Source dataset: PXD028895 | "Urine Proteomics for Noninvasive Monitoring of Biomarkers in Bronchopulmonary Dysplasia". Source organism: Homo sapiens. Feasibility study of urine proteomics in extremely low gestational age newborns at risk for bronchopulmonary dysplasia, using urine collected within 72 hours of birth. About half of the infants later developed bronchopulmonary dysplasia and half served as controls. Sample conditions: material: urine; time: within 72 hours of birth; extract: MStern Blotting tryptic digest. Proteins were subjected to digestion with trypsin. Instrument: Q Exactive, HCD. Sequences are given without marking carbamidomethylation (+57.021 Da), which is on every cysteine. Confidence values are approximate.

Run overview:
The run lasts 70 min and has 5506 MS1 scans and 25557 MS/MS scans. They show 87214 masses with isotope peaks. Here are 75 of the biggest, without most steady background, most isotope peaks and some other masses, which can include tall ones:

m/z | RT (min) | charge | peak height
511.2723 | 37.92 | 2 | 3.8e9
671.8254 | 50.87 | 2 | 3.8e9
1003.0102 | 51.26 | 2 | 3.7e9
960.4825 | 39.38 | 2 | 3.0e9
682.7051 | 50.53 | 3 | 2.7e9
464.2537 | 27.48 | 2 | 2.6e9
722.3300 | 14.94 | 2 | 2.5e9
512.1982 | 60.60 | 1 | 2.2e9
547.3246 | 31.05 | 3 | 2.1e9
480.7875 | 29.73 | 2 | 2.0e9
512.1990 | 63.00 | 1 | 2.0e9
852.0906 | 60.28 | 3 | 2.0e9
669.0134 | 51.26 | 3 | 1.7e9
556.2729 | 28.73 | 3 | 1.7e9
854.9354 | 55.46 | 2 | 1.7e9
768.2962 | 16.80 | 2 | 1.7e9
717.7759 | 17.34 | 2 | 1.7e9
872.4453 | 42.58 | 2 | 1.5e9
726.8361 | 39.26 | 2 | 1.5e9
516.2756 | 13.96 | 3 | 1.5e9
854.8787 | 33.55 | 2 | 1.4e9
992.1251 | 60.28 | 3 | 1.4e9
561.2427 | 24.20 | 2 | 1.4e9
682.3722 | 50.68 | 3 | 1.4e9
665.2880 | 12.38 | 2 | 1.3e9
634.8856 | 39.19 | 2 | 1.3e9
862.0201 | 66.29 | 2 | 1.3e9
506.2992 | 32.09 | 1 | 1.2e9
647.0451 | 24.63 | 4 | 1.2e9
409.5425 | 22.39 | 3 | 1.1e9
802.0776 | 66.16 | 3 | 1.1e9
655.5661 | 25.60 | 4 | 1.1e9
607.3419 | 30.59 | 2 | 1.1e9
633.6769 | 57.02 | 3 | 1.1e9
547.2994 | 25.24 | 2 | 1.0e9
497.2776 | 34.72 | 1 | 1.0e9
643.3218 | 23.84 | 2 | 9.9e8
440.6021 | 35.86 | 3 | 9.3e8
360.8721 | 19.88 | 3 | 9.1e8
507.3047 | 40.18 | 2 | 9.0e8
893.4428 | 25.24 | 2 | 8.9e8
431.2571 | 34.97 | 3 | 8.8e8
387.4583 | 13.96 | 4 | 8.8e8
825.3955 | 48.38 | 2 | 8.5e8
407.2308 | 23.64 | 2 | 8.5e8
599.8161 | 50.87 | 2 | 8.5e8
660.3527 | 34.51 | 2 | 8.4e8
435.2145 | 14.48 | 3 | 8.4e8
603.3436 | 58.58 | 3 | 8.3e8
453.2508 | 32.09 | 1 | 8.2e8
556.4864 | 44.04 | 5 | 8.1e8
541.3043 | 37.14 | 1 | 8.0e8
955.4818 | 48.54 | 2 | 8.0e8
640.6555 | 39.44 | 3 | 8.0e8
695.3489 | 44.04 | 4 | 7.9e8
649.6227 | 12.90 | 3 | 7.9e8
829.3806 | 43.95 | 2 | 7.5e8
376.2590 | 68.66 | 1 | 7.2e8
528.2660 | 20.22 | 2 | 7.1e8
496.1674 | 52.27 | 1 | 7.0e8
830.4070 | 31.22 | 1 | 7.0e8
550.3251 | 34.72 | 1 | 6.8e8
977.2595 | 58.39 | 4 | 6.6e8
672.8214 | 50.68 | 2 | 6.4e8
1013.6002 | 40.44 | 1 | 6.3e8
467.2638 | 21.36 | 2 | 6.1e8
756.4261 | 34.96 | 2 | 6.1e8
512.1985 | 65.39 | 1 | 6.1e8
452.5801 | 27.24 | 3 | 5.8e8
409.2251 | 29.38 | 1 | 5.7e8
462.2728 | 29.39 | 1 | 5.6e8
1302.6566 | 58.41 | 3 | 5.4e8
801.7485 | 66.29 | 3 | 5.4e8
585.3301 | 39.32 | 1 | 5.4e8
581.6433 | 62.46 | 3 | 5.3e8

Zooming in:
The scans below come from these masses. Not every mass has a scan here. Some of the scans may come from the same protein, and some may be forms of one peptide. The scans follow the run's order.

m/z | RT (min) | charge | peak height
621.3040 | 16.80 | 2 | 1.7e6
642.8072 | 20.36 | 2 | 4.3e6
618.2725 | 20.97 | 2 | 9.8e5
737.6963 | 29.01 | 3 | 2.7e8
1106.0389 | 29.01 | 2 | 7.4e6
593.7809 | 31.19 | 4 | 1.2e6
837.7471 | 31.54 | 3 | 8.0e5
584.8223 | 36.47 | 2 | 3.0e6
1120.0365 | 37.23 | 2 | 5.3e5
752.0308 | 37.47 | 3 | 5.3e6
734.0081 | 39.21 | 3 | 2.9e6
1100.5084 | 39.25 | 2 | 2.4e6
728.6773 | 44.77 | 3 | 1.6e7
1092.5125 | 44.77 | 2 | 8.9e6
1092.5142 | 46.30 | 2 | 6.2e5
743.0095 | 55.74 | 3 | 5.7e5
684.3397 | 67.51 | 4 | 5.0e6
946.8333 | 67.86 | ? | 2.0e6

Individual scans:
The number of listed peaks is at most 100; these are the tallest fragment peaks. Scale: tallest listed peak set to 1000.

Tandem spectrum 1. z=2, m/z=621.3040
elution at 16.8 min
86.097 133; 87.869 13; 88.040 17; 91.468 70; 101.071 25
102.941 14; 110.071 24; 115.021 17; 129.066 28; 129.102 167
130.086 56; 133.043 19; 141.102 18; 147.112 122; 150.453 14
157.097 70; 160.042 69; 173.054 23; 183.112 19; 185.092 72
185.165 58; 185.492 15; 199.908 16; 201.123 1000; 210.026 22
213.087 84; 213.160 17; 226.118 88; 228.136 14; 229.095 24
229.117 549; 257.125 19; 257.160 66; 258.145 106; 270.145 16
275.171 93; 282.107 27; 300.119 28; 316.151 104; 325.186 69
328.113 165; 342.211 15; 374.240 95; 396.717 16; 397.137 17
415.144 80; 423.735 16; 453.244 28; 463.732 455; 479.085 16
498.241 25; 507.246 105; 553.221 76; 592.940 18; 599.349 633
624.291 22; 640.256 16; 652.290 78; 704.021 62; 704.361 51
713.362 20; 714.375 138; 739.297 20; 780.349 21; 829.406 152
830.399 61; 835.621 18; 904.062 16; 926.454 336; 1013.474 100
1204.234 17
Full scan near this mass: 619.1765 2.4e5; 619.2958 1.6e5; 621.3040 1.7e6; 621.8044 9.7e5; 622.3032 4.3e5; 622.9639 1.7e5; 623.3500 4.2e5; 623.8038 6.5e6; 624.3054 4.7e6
Match: DLSPDDPQVQK
ID confidence: secure, 99%
Ion assignments:
| m/z | ion |
|---|---|
| 86.097 | immonium L/I |
| 88.040 | a1 |
| 101.071 | immonium Q |
| 129.102 | y1-H2O |
| 130.086 | y1-NH3 |
| 147.112 | y1 |
| 157.097 | int(SP-CO) |
| 185.092 | int(SP) |
| 201.123 | a2 |
| 213.087 | int(PD) |
| 226.118 | int(PQ) |
| 229.117 | b2 |
| 257.160 | y2-H2O |
| 258.145 | y2-NH3 |
| 275.171 | y2 |
| 282.107 | int(SPD-H2O) |
| 300.119 | int(SPD) |
| 316.151 | b3 |
| 325.186 | int(PQV) |
| 328.113 | int(PDD) |
| 374.240 | y3 |
| 415.144 | int(SPDD) |
| 453.244 | int(PQVQ) |
| 463.732 | y8 2+ |
| 498.241 | y9-H2O 2+ |
| 507.246 | y9 2+ |
| 553.221 | int(PDDPQ) |
| 599.349 | y5 |
| 652.290 | int(PDDPQV) |
| 714.375 | y6 |
| 829.406 | y7 |
| 926.454 | y8 |

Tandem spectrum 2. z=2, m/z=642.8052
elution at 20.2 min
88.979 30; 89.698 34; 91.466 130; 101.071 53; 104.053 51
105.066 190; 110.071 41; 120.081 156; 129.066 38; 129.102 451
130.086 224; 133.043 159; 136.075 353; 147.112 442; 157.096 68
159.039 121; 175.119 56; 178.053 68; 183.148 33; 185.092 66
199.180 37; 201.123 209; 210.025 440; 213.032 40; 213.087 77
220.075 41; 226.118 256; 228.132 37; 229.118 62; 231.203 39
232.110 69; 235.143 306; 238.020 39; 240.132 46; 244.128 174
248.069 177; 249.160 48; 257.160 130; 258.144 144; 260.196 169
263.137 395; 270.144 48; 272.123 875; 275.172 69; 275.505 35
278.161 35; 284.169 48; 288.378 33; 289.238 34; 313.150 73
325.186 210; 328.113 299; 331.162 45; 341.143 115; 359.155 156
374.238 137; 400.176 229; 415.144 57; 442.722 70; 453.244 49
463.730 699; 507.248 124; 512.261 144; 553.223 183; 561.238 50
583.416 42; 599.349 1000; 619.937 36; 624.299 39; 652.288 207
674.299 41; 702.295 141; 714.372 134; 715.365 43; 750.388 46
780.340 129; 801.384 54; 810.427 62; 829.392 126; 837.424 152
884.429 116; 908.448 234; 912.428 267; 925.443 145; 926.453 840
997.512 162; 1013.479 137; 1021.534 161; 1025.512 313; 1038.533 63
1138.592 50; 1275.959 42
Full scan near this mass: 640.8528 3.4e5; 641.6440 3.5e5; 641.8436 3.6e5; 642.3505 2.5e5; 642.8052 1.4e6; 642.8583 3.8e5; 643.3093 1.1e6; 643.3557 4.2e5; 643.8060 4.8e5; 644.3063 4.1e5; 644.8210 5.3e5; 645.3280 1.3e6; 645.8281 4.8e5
Compared with scan 1, the neutral mass is about 43.00 Da heavier. Recurring here: that scan's y1, y2, y3, y5, y6, y8, y8 2+ and y9 2+. Shifted by that mass: scan 1's b2 to 272.123, b3 to 359.155.
Match: (carb)-DLSPDDPQVQK
ID confidence: probable, 90%
Ion assignments:
| m/z | ion |
|---|---|
| 101.071 | immonium Q |
| 129.102 | y1-H2O |
| 130.086 | y1-NH3 |
| 147.112 | y1 |
| 157.096 | int(SP-CO) |
| 159.039 | b1 |
| 185.092 | int(SP) |
| 201.123 | int(LS) |
| 213.087 | int(PD) |
| 226.118 | int(PQ) |
| 228.132 | int(QV) |
| 244.128 | a2 |
| 257.160 | y2-H2O |
| 258.144 | y2-NH3 |
| 272.123 | b2 |
| 275.172 | y2 |
| 325.186 | int(PQV) |
| 328.113 | int(PDD) |
| 331.162 | a3 |
| 341.143 | b3-H2O |
| 359.155 | b3 |
| 374.238 | y3 |
| 415.144 | int(SPDD) |
| 453.244 | int(PQVQ) |
| 463.730 | y8 2+ |
| 507.248 | y9 2+ |
| 553.223 | b5-H2O |
| 599.349 | y5 |
| 652.288 | int(PDDPQV) |
| 714.372 | y6 |
| 908.448 | y8-H2O |
| 926.453 | y8 |
| 1013.479 | y9 |

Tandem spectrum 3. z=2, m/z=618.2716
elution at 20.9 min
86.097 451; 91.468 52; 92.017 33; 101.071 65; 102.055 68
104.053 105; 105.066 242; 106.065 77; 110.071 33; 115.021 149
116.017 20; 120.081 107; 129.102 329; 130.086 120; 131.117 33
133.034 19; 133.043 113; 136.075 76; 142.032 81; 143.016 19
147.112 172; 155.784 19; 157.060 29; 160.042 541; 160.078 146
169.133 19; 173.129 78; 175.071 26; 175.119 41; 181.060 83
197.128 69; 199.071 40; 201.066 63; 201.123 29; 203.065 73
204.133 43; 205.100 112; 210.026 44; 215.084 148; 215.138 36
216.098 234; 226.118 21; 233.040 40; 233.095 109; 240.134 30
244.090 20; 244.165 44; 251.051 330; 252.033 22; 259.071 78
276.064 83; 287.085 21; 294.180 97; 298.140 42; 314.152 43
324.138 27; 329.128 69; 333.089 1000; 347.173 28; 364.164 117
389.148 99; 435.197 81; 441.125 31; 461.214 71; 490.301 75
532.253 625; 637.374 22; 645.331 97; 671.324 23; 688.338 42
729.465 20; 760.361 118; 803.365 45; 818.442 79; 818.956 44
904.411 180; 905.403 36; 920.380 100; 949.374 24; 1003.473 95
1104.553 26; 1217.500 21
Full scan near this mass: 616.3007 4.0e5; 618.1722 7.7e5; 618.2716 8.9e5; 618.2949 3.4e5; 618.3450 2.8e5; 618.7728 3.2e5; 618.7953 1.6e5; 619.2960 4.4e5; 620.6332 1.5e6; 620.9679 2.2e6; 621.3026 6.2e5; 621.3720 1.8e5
Match: SDLCDIPACGK
ID confidence: secure, 99%
Ion assignments:
| m/z | ion |
|---|---|
| 86.097 | immonium L/I |
| 129.102 | y1-H2O |
| 130.086 | y1-NH3 |
| 133.043 | immonium C(cam) |
| 147.112 | y1 |
| 175.071 | a2 |
| 203.065 | b2 |
| 204.133 | y2 |
| 298.140 | b3-H2O |
| 329.128 | int(PAC) |
| 364.164 | y3 |
| 389.148 | int(DLC) |
| 435.197 | y4 |
| 532.253 | y5 |
| 645.331 | y6 |
| 760.361 | y7 |
| 920.380 | y8 |

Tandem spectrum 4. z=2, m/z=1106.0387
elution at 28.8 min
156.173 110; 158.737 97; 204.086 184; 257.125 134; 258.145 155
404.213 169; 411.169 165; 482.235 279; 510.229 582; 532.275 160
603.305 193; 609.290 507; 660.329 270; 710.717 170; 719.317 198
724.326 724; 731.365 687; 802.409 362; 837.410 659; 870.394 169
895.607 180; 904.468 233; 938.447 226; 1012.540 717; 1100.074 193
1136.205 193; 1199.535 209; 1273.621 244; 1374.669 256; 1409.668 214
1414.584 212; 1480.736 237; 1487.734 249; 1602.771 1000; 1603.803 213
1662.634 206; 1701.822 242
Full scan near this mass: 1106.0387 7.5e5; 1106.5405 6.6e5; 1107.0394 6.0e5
Match: VTGDHVDLTTCPLAAGAQQEK
ID confidence: secure, 99%
Ion assignments:
| m/z | ion |
|---|---|
| 257.125 | int(QQ) |
| 258.145 | b3 |
| 404.213 | y3 |
| 482.235 | a5 |
| 510.229 | b5 |
| 532.275 | y4 |
| 603.305 | y5 |
| 609.290 | b6 |
| 660.329 | y6 |
| 724.326 | b7 |
| 731.365 | y7 |
| 802.409 | y8 |
| 837.410 | b8 |
| 938.447 | b9 |
| 1012.540 | y10 |
| 1199.535 | b11 |
| 1273.621 | y12 |
| 1374.669 | y13 |
| 1409.668 | b13 |
| 1487.734 | y14 |
| 1602.771 | y15 |
| 1701.822 | y16 |

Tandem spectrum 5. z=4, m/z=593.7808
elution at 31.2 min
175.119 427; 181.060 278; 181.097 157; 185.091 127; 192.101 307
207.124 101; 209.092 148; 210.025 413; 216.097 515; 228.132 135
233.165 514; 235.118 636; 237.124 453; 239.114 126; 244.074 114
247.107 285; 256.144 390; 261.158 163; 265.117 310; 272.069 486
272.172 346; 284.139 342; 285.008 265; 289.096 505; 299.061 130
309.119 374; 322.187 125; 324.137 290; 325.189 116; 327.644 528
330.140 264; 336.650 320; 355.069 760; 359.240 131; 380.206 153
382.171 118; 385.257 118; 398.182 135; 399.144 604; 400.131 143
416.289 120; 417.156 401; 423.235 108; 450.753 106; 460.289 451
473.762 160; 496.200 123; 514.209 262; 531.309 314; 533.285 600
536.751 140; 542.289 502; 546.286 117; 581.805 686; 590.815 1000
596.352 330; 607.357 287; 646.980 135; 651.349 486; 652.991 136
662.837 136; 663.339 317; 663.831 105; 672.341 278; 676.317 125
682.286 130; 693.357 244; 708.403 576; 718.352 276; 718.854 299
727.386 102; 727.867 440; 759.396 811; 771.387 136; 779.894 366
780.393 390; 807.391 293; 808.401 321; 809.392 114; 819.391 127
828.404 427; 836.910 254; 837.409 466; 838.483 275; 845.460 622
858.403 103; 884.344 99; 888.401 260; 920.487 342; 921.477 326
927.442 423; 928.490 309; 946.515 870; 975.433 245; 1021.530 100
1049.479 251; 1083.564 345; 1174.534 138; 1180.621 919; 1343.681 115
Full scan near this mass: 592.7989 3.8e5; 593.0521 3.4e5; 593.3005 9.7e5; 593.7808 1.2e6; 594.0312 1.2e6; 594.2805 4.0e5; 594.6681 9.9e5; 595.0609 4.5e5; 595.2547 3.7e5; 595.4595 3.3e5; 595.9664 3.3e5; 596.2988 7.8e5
Match: QCQPWNSQYPHTHTFTALR
ID confidence: secure, 99%
Ion assignments:
| m/z | ion |
|---|---|
| 175.119 | y1 |
| 207.124 | int(PH-CO) |
| 216.097 | int(SQ) |
| 235.118 | int(PH) |
| 239.114 | int(HT) |
| 256.144 | int(PW-CO) |
| 272.069 | b2-NH3 |
| 284.139 | int(PW) |
| 289.096 | b2 |
| 330.140 | int(NSQ) |
| 359.240 | y3 |
| 398.182 | int(PWN) |
| 399.144 | b3-H2O |
| 400.131 | b3-NH3 |
| 417.156 | b3 |
| 423.235 | y7 2+ |
| 460.289 | y4 |
| 473.762 | y8 2+ |
| 496.200 | b4-H2O |
| 514.209 | b4 |
| 533.285 | y9-H2O 2+ |
| 542.289 | y9 2+ |
| 581.805 | y10-H2O 2+ |
| 590.815 | y10 2+ |
| 607.357 | y5 |
| 663.339 | y11-H2O 2+ |
| 663.831 | y11-NH3 2+ |
| 672.341 | y11 2+ |
| 682.286 | b5-H2O |
| 708.403 | y6 |
| 727.867 | y12-NH3 2+ |
| 771.387 | y13-NH3 2+ |
| 779.894 | y13 2+ |
| 780.393 | y13 2+ M+1 |
| 828.404 | y14-NH3 2+ |
| 836.910 | y14 2+ |
| 837.409 | y14 2+ M+1 |
| 845.460 | y7 |
| 884.344 | b7-NH3 |
| 928.490 | y8-H2O |
| 946.515 | y8 |
| 1083.564 | y9 |
| 1180.621 | y10 |
| 1343.681 | y11 |

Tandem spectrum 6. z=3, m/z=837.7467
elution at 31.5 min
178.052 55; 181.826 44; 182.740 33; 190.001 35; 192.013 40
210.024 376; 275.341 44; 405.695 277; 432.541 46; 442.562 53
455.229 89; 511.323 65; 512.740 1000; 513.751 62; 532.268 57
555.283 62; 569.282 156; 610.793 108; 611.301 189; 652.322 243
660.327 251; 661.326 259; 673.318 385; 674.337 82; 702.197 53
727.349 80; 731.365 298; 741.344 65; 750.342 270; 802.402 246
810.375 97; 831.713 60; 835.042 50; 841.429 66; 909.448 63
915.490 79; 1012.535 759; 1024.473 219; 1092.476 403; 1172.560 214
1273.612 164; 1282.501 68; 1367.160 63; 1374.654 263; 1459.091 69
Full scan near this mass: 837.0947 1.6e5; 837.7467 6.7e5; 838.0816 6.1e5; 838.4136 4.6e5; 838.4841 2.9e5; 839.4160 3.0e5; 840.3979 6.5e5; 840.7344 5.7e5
Relative to scan 4, the neutral mass is about 300.16 Da heavier. Recurring here: scan 4's y4, y6, y7, y8, y10, y12 and y13. Shifted by that mass: scan 4's b5 to 810.375 (b7 here), b6 to 909.448 (b8 here), b7 to 1024.473 (b9 here).
Match: (carb)-TRVTGDHVDLTTCPLAAGAQQEK
ID confidence: favoured, 65%
Alternatives: another sequence or form (outside chance, 35%)
Ion assignments:
| m/z | ion |
|---|---|
| 405.695 | b7 2+ |
| 455.229 | b8 2+ |
| 512.740 | b9 2+ |
| 532.268 | y4 |
| 569.282 | b10 2+ |
| 610.793 | b11-H2O 2+ |
| 611.301 | b11-NH3 2+ |
| 660.327 | y6 |
| 661.326 | b12-H2O 2+ |
| 673.318 | b6 |
| 731.365 | y7 |
| 741.344 | b13-H2O 2+ |
| 750.342 | b13 2+ |
| 802.402 | y8 |
| 810.375 | b7 |
| 909.448 | b8 |
| 915.490 | y9 |
| 1012.535 | y10 |
| 1024.473 | b9 |
| 1172.560 | y11 |
| 1273.612 | y12 |
| 1374.654 | y13 |

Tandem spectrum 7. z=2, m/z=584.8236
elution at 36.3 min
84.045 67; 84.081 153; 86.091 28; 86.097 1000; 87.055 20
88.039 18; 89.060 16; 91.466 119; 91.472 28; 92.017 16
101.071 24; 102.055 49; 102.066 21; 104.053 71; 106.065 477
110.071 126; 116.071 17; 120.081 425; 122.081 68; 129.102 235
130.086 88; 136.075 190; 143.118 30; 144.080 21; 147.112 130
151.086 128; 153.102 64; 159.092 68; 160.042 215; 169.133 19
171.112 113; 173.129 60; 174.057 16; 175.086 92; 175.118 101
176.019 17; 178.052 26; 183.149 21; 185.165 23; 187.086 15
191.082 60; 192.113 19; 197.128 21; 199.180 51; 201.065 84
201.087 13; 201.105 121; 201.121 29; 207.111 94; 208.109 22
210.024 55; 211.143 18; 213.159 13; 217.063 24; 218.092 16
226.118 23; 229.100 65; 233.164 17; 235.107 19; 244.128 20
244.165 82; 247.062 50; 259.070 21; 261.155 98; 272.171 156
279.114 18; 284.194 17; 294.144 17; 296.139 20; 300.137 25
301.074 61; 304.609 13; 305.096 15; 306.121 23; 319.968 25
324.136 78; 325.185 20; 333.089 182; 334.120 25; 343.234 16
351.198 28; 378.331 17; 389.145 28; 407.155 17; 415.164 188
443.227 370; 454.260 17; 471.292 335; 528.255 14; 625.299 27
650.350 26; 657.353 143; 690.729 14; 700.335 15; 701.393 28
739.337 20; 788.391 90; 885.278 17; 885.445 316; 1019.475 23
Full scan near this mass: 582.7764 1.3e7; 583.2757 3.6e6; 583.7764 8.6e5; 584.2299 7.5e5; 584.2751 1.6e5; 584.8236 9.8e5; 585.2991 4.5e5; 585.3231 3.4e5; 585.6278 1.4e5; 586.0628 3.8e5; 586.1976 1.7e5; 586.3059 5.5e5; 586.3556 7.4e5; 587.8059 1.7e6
Match: IGIPMADPINK
ID confidence: secure, 99%
Ion assignments:
| m/z | ion |
|---|---|
| 84.081 | immonium K-NH3 |
| 86.097 | immonium L/I |
| 87.055 | immonium N |
| 88.039 | immonium D |
| 104.053 | immonium M |
| 129.102 | y1-H2O |
| 130.086 | y1-NH3 |
| 143.118 | a2 |
| 147.112 | y1 |
| 153.102 | b2-H2O |
| 171.112 | b2 |
| 244.128 | y2-NH3 |
| 261.155 | y2 |
| 284.194 | b3 |
| 300.137 | int(PMA) |
| 325.185 | int(PIN) |
| 415.164 | int(PMAD) |
| 443.227 | y8 2+ |
| 454.260 | y4-NH3 |
| 471.292 | y4 |
| 625.299 | int(PMADPI) |
| 657.353 | y6 |
| 788.391 | y7 |
| 885.445 | y8 |

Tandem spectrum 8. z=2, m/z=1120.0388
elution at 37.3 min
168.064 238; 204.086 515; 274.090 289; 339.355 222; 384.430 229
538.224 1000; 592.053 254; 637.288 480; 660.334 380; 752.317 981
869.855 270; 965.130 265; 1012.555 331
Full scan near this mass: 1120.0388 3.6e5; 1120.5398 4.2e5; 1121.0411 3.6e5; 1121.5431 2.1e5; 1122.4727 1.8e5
Match: (fo)-VTGDHVDLTTCPLAAGAQQEK
ID confidence: outside chance, 35%
Alternatives: another sequence or form (favoured, 65%)
Ion assignments:
| m/z | ion |
|---|---|
| 538.224 | b5 |
| 637.288 | b6 |
| 660.334 | y6 |
| 752.317 | b7 |
| 1012.555 | y10 |

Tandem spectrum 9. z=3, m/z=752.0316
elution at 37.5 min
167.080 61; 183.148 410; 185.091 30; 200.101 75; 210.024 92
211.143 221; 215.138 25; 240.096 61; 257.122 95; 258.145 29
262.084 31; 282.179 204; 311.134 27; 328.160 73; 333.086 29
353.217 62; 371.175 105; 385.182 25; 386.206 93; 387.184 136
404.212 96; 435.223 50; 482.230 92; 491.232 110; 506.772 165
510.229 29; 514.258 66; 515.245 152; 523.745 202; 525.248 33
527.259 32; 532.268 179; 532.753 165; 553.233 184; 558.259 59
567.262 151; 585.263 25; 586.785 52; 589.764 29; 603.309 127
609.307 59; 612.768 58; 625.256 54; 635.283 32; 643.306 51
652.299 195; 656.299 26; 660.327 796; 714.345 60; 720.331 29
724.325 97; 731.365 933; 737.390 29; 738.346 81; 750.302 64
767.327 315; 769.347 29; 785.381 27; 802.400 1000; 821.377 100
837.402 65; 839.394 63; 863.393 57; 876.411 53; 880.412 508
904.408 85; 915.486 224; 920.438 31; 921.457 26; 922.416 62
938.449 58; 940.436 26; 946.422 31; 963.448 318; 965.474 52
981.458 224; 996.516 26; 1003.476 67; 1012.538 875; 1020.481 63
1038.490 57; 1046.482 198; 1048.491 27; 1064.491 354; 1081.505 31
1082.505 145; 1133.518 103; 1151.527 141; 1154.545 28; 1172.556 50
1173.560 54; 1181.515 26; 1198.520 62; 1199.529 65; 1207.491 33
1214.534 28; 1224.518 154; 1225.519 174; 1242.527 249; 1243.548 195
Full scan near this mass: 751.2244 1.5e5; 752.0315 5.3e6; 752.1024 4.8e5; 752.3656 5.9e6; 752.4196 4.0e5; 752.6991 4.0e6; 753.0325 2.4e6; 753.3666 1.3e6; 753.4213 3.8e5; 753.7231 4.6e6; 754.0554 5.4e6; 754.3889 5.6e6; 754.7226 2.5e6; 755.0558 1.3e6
Against scan 4, the neutral mass is about 43.01 Da heavier. The peaks in common include scan 4's y3, y4, y5, y6, y7, y8 and y10. Moved by the same mass: scan 4's b5 to 553.233, b6 to 652.299, b7 to 767.327, b8 to 880.412, b9 to 981.458.
Match: (carb)-VTGDHVDLTTCPLAAGAQQEK
ID confidence: favoured, 80%
Alternatives: another sequence or form (outside chance, 20%)
Ion assignments:
| m/z | ion |
|---|---|
| 183.148 | int(PL-CO) |
| 200.101 | int(AQ) |
| 211.143 | int(PL) |
| 215.138 | int(LT) |
| 257.122 | int(QQ) |
| 258.145 | y2-H2O |
| 262.084 | int(TC) |
| 282.179 | int(PLA) |
| 328.160 | int(AQQ) |
| 353.217 | int(PLAA) |
| 371.175 | int(CPL) |
| 385.182 | int(GAQQ) |
| 386.206 | y3-H2O |
| 387.184 | y3-NH3 |
| 404.212 | y3 |
| 482.230 | b9-H2O 2+ |
| 491.232 | b9 2+ |
| 506.772 | y10 2+ |
| 514.258 | y4-H2O |
| 515.245 | y4-NH3 |
| 532.268 | y4 |
| 532.753 | b10-H2O 2+ |
| 553.233 | b5 |
| 586.785 | y11 2+ |
| 603.309 | y5 |
| 612.768 | b11-H2O 2+ |
| 643.306 | y6-NH3 |
| 652.299 | b6 |
| 660.327 | y6 |
| 714.345 | y7-NH3 |
| 731.365 | y7 |
| 767.327 | b7 |
| 785.381 | y8-NH3 |
| 802.400 | y8 |
| 880.412 | b8 |
| 915.486 | y9 |
| 963.448 | b9-H2O |
| 981.458 | b9 |
| 1012.538 | y10 |
| 1064.491 | b10-H2O |
| 1082.505 | b10 |
| 1154.545 | y11-H2O |
| 1172.556 | y11 |
| 1173.560 | y11 M+1 |
| 1214.534 | a11 |
| 1224.518 | b11-H2O |
| 1225.519 | b11-H2O M+1 |
| 1242.527 | b11 |

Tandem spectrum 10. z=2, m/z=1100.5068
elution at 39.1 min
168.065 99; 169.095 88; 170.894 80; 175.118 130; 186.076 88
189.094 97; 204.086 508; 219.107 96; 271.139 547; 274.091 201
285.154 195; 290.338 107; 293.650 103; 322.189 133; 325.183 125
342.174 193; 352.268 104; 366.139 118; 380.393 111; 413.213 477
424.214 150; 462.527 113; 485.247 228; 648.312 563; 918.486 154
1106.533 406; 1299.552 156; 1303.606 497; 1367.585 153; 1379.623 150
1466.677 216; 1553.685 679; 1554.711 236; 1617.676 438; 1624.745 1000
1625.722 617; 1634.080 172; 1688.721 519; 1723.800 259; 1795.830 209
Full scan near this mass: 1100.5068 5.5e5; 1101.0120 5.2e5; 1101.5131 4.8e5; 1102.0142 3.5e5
Match: AAQAAVASYNM(ox)GSNSIYYFR
ID confidence: secure, 99%
Ion assignments:
| m/z | ion |
|---|---|
| 175.118 | y1 |
| 271.139 | b3 |
| 322.189 | y2 |
| 342.174 | b4 |
| 413.213 | b5 |
| 485.247 | y3 |
| 648.312 | y4 |
| 1106.533 | y9 |
| 1303.606 | y11-CH4SO |
| 1367.585 | y11 |
| 1553.685 | y13-CH4SO |
| 1617.676 | y13 |
| 1688.721 | y14 |
| 1723.800 | y15-CH4SO |

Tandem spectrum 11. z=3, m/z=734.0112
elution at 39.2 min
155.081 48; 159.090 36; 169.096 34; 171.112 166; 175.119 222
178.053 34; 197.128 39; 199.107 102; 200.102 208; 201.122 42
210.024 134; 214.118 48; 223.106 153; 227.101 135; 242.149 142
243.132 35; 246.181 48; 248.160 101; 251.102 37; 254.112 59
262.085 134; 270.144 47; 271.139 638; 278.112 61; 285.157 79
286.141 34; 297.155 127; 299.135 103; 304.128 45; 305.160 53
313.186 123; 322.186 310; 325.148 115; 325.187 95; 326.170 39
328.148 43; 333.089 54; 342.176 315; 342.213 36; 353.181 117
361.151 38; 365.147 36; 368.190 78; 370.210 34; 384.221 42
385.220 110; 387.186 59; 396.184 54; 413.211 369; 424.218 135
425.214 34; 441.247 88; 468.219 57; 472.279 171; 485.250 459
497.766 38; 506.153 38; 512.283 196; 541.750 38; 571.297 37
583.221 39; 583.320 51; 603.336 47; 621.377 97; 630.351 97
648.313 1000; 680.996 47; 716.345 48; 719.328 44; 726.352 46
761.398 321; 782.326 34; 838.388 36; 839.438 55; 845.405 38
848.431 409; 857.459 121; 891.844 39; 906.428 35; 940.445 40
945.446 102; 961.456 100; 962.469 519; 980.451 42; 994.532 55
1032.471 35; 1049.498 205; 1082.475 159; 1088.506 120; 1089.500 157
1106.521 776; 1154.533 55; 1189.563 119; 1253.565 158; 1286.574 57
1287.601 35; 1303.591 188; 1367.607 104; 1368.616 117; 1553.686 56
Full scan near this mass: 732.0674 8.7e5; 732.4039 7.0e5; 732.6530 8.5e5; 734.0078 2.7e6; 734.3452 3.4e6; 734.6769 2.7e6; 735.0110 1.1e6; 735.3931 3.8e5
Same neutral mass as scan 10, at another charge and at about the same time. Shared peaks include scan 10's b4, b5, y1, y2, y3, y4, y9 and y11.
Match: AAQAAVASYNM(ox)GSNSIYYFR
ID confidence: secure, 99%
Ion assignments:
| m/z | ion |
|---|---|
| 171.112 | int(AV) |
| 175.119 | y1 |
| 200.102 | int(AQ) |
| 201.122 | int(SI) |
| 223.106 | int(SY-CO) |
| 242.149 | int(AAV) |
| 243.132 | y3 2+ |
| 251.102 | int(SY) |
| 254.112 | b3-NH3 |
| 262.085 | int(NM(ox)) |
| 271.139 | b3 |
| 278.112 | int(YN) |
| 305.160 | y2-NH3 |
| 313.186 | int(AAVA) |
| 322.186 | y2 |
| 325.148 | b4-NH3 |
| 342.176 | b4 |
| 365.147 | int(SYN) |
| 370.210 | int(QAAV) |
| 385.220 | a5 |
| 396.184 | b5-NH3 |
| 413.211 | b5 |
| 468.219 | y3-NH3 |
| 485.250 | y3 |
| 512.283 | b6 |
| 583.320 | b7 |
| 648.313 | y4 |
| 761.398 | y5 |
| 848.431 | y6 |
| 945.446 | y7-NH3 |
| 962.469 | y7 |
| 1032.471 | y8-NH3 |
| 1049.498 | y8 |
| 1088.506 | y9-H2O |
| 1089.500 | y9-NH3 |
| 1106.521 | y9 |
| 1189.563 | y10-CH4SO |
| 1253.565 | y10 |
| 1367.607 | y11 |
| 1368.616 | y11 M+1 |

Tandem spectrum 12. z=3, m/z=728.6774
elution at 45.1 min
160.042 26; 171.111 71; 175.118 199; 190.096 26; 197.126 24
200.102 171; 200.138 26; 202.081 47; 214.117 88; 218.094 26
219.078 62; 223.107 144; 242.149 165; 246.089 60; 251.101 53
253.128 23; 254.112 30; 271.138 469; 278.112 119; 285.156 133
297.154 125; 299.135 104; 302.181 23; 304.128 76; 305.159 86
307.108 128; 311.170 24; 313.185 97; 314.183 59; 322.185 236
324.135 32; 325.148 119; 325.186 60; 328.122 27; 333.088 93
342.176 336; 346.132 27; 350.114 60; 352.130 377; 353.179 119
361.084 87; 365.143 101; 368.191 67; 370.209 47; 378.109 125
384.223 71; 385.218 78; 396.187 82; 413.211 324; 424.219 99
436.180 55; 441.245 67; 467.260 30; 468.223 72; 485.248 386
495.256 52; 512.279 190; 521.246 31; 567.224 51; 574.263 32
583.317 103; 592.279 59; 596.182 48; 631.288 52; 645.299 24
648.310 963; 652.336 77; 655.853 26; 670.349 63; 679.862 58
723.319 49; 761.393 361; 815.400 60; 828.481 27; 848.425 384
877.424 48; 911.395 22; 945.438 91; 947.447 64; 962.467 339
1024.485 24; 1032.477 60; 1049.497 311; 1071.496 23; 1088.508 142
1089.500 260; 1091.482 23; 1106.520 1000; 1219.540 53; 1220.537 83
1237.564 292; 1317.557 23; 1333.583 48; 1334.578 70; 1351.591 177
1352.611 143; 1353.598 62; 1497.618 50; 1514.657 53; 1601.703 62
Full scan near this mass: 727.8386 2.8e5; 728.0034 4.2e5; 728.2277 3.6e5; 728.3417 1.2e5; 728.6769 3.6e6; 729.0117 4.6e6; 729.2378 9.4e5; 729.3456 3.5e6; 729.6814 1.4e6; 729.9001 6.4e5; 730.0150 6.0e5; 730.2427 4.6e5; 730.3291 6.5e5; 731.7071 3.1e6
Relative to scan 10, this peptide measures about 15.99 Da lighter. Shared peaks include scan 10's b3, b4, b5, y1, y2, y3, y4 and y9. Shifted by that mass: that scan's y11 to 1351.591, y13 to 1601.703.
Match: AAQAAVASYNMGSNSIYYFR
ID confidence: secure, 99%
Ion assignments:
| m/z | ion |
|---|---|
| 171.111 | int(AV) |
| 175.118 | y1 |
| 200.102 | int(AQ) |
| 202.081 | int(SN) |
| 218.094 | int(NM-CO) |
| 223.107 | int(SY-CO) |
| 242.149 | int(AAV) |
| 246.089 | int(NM) |
| 251.101 | int(SY) |
| 253.128 | b3-H2O |
| 254.112 | b3-NH3 |
| 271.138 | b3 |
| 278.112 | int(YN) |
| 305.159 | y2-NH3 |
| 313.185 | int(AAVA) |
| 314.183 | a4 |
| 322.185 | y2 |
| 325.148 | b4-NH3 |
| 342.176 | b4 |
| 346.132 | int(GSNS) |
| 365.143 | int(SYN) |
| 370.209 | int(QAAV) |
| 385.218 | a5 |
| 396.187 | b5-NH3 |
| 413.211 | b5 |
| 436.180 | int(ASYN) |
| 468.223 | y3-NH3 |
| 485.248 | y3 |
| 495.256 | b6-NH3 |
| 512.279 | b6 |
| 583.317 | b7 |
| 631.288 | y4-NH3 |
| 648.310 | y4 |
| 652.336 | b8-H2O |
| 670.349 | b8 |
| 761.393 | y5 |
| 815.400 | b9-H2O |
| 848.425 | y6 |
| 945.438 | y7-NH3 |
| 947.447 | b10 |
| 962.467 | y7 |
| 1032.477 | y8-NH3 |
| 1049.497 | y8 |
| 1088.508 | y9-H2O |
| 1089.500 | y9-NH3 |
| 1106.520 | y9 |
| 1219.540 | y10-H2O |
| 1220.537 | y10-NH3 |
| 1237.564 | y10 |
| 1333.583 | y11-H2O |
| 1334.578 | y11-NH3 |
| 1351.591 | y11 |
| 1514.657 | y12 |
| 1601.703 | y13 |

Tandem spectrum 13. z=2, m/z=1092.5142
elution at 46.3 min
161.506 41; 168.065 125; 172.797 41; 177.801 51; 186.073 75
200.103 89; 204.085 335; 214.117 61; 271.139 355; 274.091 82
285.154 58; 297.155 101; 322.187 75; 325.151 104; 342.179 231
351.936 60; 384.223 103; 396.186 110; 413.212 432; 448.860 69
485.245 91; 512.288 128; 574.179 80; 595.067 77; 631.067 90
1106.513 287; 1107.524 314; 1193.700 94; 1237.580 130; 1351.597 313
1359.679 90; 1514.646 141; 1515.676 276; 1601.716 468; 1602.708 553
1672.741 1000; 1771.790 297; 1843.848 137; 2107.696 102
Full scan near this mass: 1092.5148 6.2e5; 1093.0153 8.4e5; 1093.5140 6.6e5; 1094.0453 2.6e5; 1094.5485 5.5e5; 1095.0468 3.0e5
Same neutral mass as scan 12, at another charge. Shared peaks include scan 12's b6, y2, y3, y9, y10, y11, y12 and y13.
Match: AAQAAVASYNMGSNSIYYFR
ID confidence: secure, 99%
Ion assignments:
| m/z | ion |
|---|---|
| 200.103 | int(AQ) |
| 271.139 | b3 |
| 322.187 | y2 |
| 325.151 | b4-NH3 |
| 342.179 | b4 |
| 396.186 | b5-NH3 |
| 413.212 | b5 |
| 485.245 | y3 |
| 512.288 | b6 |
| 1106.513 | y9 |
| 1107.524 | y9 M+1 |
| 1237.580 | y10 |
| 1351.597 | y11 |
| 1514.646 | y12 |
| 1601.716 | y13 |
| 1602.708 | y13 M+1 |
| 1672.741 | y14 |
| 1771.790 | y15 |

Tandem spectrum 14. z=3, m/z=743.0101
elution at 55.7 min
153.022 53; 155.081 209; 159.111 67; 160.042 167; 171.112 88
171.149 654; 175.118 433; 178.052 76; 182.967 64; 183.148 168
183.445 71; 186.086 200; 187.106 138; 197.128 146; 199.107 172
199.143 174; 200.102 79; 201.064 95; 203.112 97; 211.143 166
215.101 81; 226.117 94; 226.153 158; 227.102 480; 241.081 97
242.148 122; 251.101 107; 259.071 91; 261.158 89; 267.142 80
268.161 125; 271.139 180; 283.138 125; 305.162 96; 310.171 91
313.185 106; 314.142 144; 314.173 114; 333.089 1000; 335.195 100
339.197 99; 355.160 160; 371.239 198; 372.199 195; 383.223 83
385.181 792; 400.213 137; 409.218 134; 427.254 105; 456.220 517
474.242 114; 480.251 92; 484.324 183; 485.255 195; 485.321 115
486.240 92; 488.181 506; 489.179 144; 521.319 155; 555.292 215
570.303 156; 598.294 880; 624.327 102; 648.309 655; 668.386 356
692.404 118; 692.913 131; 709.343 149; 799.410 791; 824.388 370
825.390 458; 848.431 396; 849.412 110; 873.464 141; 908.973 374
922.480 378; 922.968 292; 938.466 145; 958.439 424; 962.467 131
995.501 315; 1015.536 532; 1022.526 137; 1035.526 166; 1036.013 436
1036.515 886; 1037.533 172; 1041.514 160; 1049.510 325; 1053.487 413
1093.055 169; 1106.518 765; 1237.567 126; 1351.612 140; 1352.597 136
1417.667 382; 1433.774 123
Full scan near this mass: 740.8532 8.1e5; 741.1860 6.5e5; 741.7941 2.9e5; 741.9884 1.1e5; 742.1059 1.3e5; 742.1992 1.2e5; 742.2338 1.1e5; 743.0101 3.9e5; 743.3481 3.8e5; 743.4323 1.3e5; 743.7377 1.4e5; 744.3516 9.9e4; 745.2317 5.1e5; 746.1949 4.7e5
Against scan 13, this peptide measures about 42.99 Da heavier. Recurring here: that scan's y3, y9, y10 and y11. Shifted by that mass: that scan's b3 to 314.142, b4 to 385.181, b6 to 555.292.
Match: (carb)-AAQAAVASYNMGSNSIYYFR
ID confidence: probable, 90%
Ion assignments:
| m/z | ion |
|---|---|
| 175.118 | y1 |
| 186.086 | b2 |
| 242.148 | int(AAV) |
| 271.139 | int(AQA) |
| 305.162 | y2-NH3 |
| 313.185 | int(AAVA) |
| 314.142 | b3 |
| 385.181 | b4 |
| 456.220 | b5 |
| 485.255 | y3 |
| 555.292 | b6 |
| 648.309 | y4 |
| 848.431 | y6 |
| 962.467 | y7 |
| 1049.510 | y8 |
| 1106.518 | y9 |
| 1237.567 | y10 |
| 1351.612 | y11 |

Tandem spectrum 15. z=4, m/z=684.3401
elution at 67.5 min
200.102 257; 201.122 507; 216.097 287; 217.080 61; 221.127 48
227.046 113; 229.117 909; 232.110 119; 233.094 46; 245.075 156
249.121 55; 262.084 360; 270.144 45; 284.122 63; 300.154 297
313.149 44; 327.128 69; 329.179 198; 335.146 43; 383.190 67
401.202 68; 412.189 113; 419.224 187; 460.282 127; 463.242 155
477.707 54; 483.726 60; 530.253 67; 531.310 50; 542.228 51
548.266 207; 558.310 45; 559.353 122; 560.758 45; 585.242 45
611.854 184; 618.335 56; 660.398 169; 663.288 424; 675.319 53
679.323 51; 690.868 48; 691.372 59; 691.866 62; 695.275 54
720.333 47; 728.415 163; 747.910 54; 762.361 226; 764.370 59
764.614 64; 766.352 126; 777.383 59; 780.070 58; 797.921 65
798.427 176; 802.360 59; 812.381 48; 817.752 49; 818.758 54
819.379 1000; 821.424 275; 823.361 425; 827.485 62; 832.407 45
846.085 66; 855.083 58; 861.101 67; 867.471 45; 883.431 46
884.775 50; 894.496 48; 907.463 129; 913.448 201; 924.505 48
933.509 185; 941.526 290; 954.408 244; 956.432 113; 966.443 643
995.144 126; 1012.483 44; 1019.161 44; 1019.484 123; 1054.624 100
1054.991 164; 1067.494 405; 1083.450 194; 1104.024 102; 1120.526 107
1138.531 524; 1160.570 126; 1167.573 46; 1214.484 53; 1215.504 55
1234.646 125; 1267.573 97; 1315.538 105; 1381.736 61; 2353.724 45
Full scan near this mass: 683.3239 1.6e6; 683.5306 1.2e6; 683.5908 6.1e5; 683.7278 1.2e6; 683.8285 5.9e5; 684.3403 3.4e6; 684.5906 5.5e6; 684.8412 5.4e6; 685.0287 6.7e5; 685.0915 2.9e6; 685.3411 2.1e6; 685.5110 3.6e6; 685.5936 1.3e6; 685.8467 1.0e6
Match: AQSQLVAGIKYFLTMEMGSTDCRK
ID confidence: probable, 90%
Ion assignments:
| m/z | ion |
|---|---|
| 200.102 | b2 |
| 412.189 | y7 2+ |
| 463.242 | y3 |
| 477.707 | y8 2+ |
| 542.228 | y9 2+ |
| 679.323 | y5 |
| 766.352 | y6 |
| 823.361 | y7 |
| 954.408 | y8 |
| 1083.450 | y9 |
| 1104.024 | y19 2+ |
| 1160.570 | y20 2+ |
| 1214.484 | y10 |
| 1315.538 | y11 |

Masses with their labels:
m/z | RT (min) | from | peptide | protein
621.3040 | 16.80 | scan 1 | DLSPDDPQVQK | CST6
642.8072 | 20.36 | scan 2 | (carb)-DLSPDDPQVQK | CST6
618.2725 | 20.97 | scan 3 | SDLCDIPACGK | a variant or close relative of ROR1
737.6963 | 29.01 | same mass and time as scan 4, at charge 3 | VTGDHVDLTTCPLAAGAQQEK | CST6
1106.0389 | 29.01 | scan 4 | VTGDHVDLTTCPLAAGAQQEK | CST6
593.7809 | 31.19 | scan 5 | QCQPWNSQYPHTHTFTALR | ROR1
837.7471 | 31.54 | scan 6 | (carb)-TRVTGDHVDLTTCPLAAGAQQEK (uncertain) | CST6, if the peptide is right
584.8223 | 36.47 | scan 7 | IGIPMADPINK | ROR1
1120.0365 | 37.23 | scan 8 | (fo)-VTGDHVDLTTCPLAAGAQQEK (only a guess) | CST6, if the peptide is right
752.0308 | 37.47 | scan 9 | (carb)-VTGDHVDLTTCPLAAGAQQEK (uncertain) | CST6, if the peptide is right
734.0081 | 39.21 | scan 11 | AAQAAVASYNM(ox)GSNSIYYFR | CST6
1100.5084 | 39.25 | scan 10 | AAQAAVASYNM(ox)GSNSIYYFR | CST6
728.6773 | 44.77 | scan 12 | AAQAAVASYNMGSNSIYYFR | CST6
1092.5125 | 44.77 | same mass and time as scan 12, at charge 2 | AAQAAVASYNMGSNSIYYFR | CST6
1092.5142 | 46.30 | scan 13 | AAQAAVASYNMGSNSIYYFR | CST6
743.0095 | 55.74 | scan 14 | (carb)-AAQAAVASYNMGSNSIYYFR | CST6
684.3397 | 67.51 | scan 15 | AQSQLVAGIKYFLTMEMGSTDCRK | CST6
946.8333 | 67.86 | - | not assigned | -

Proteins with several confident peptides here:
- Scans 1, 2, 4, 10, 11, 12, 13, 14 and 15: 4 peptides of Cystatin-M (CST6, Q15828). These scans cover residues 40-70, 77-100 and 103-123 of its 149 residues. Scans 6, 8 and 9 may belong here too.
- Scans 3, 5 and 7: 3 peptides of Inactive tyrosine-protein kinase transmembrane receptor ROR1 (ROR1, Q01973) or of its close relatives.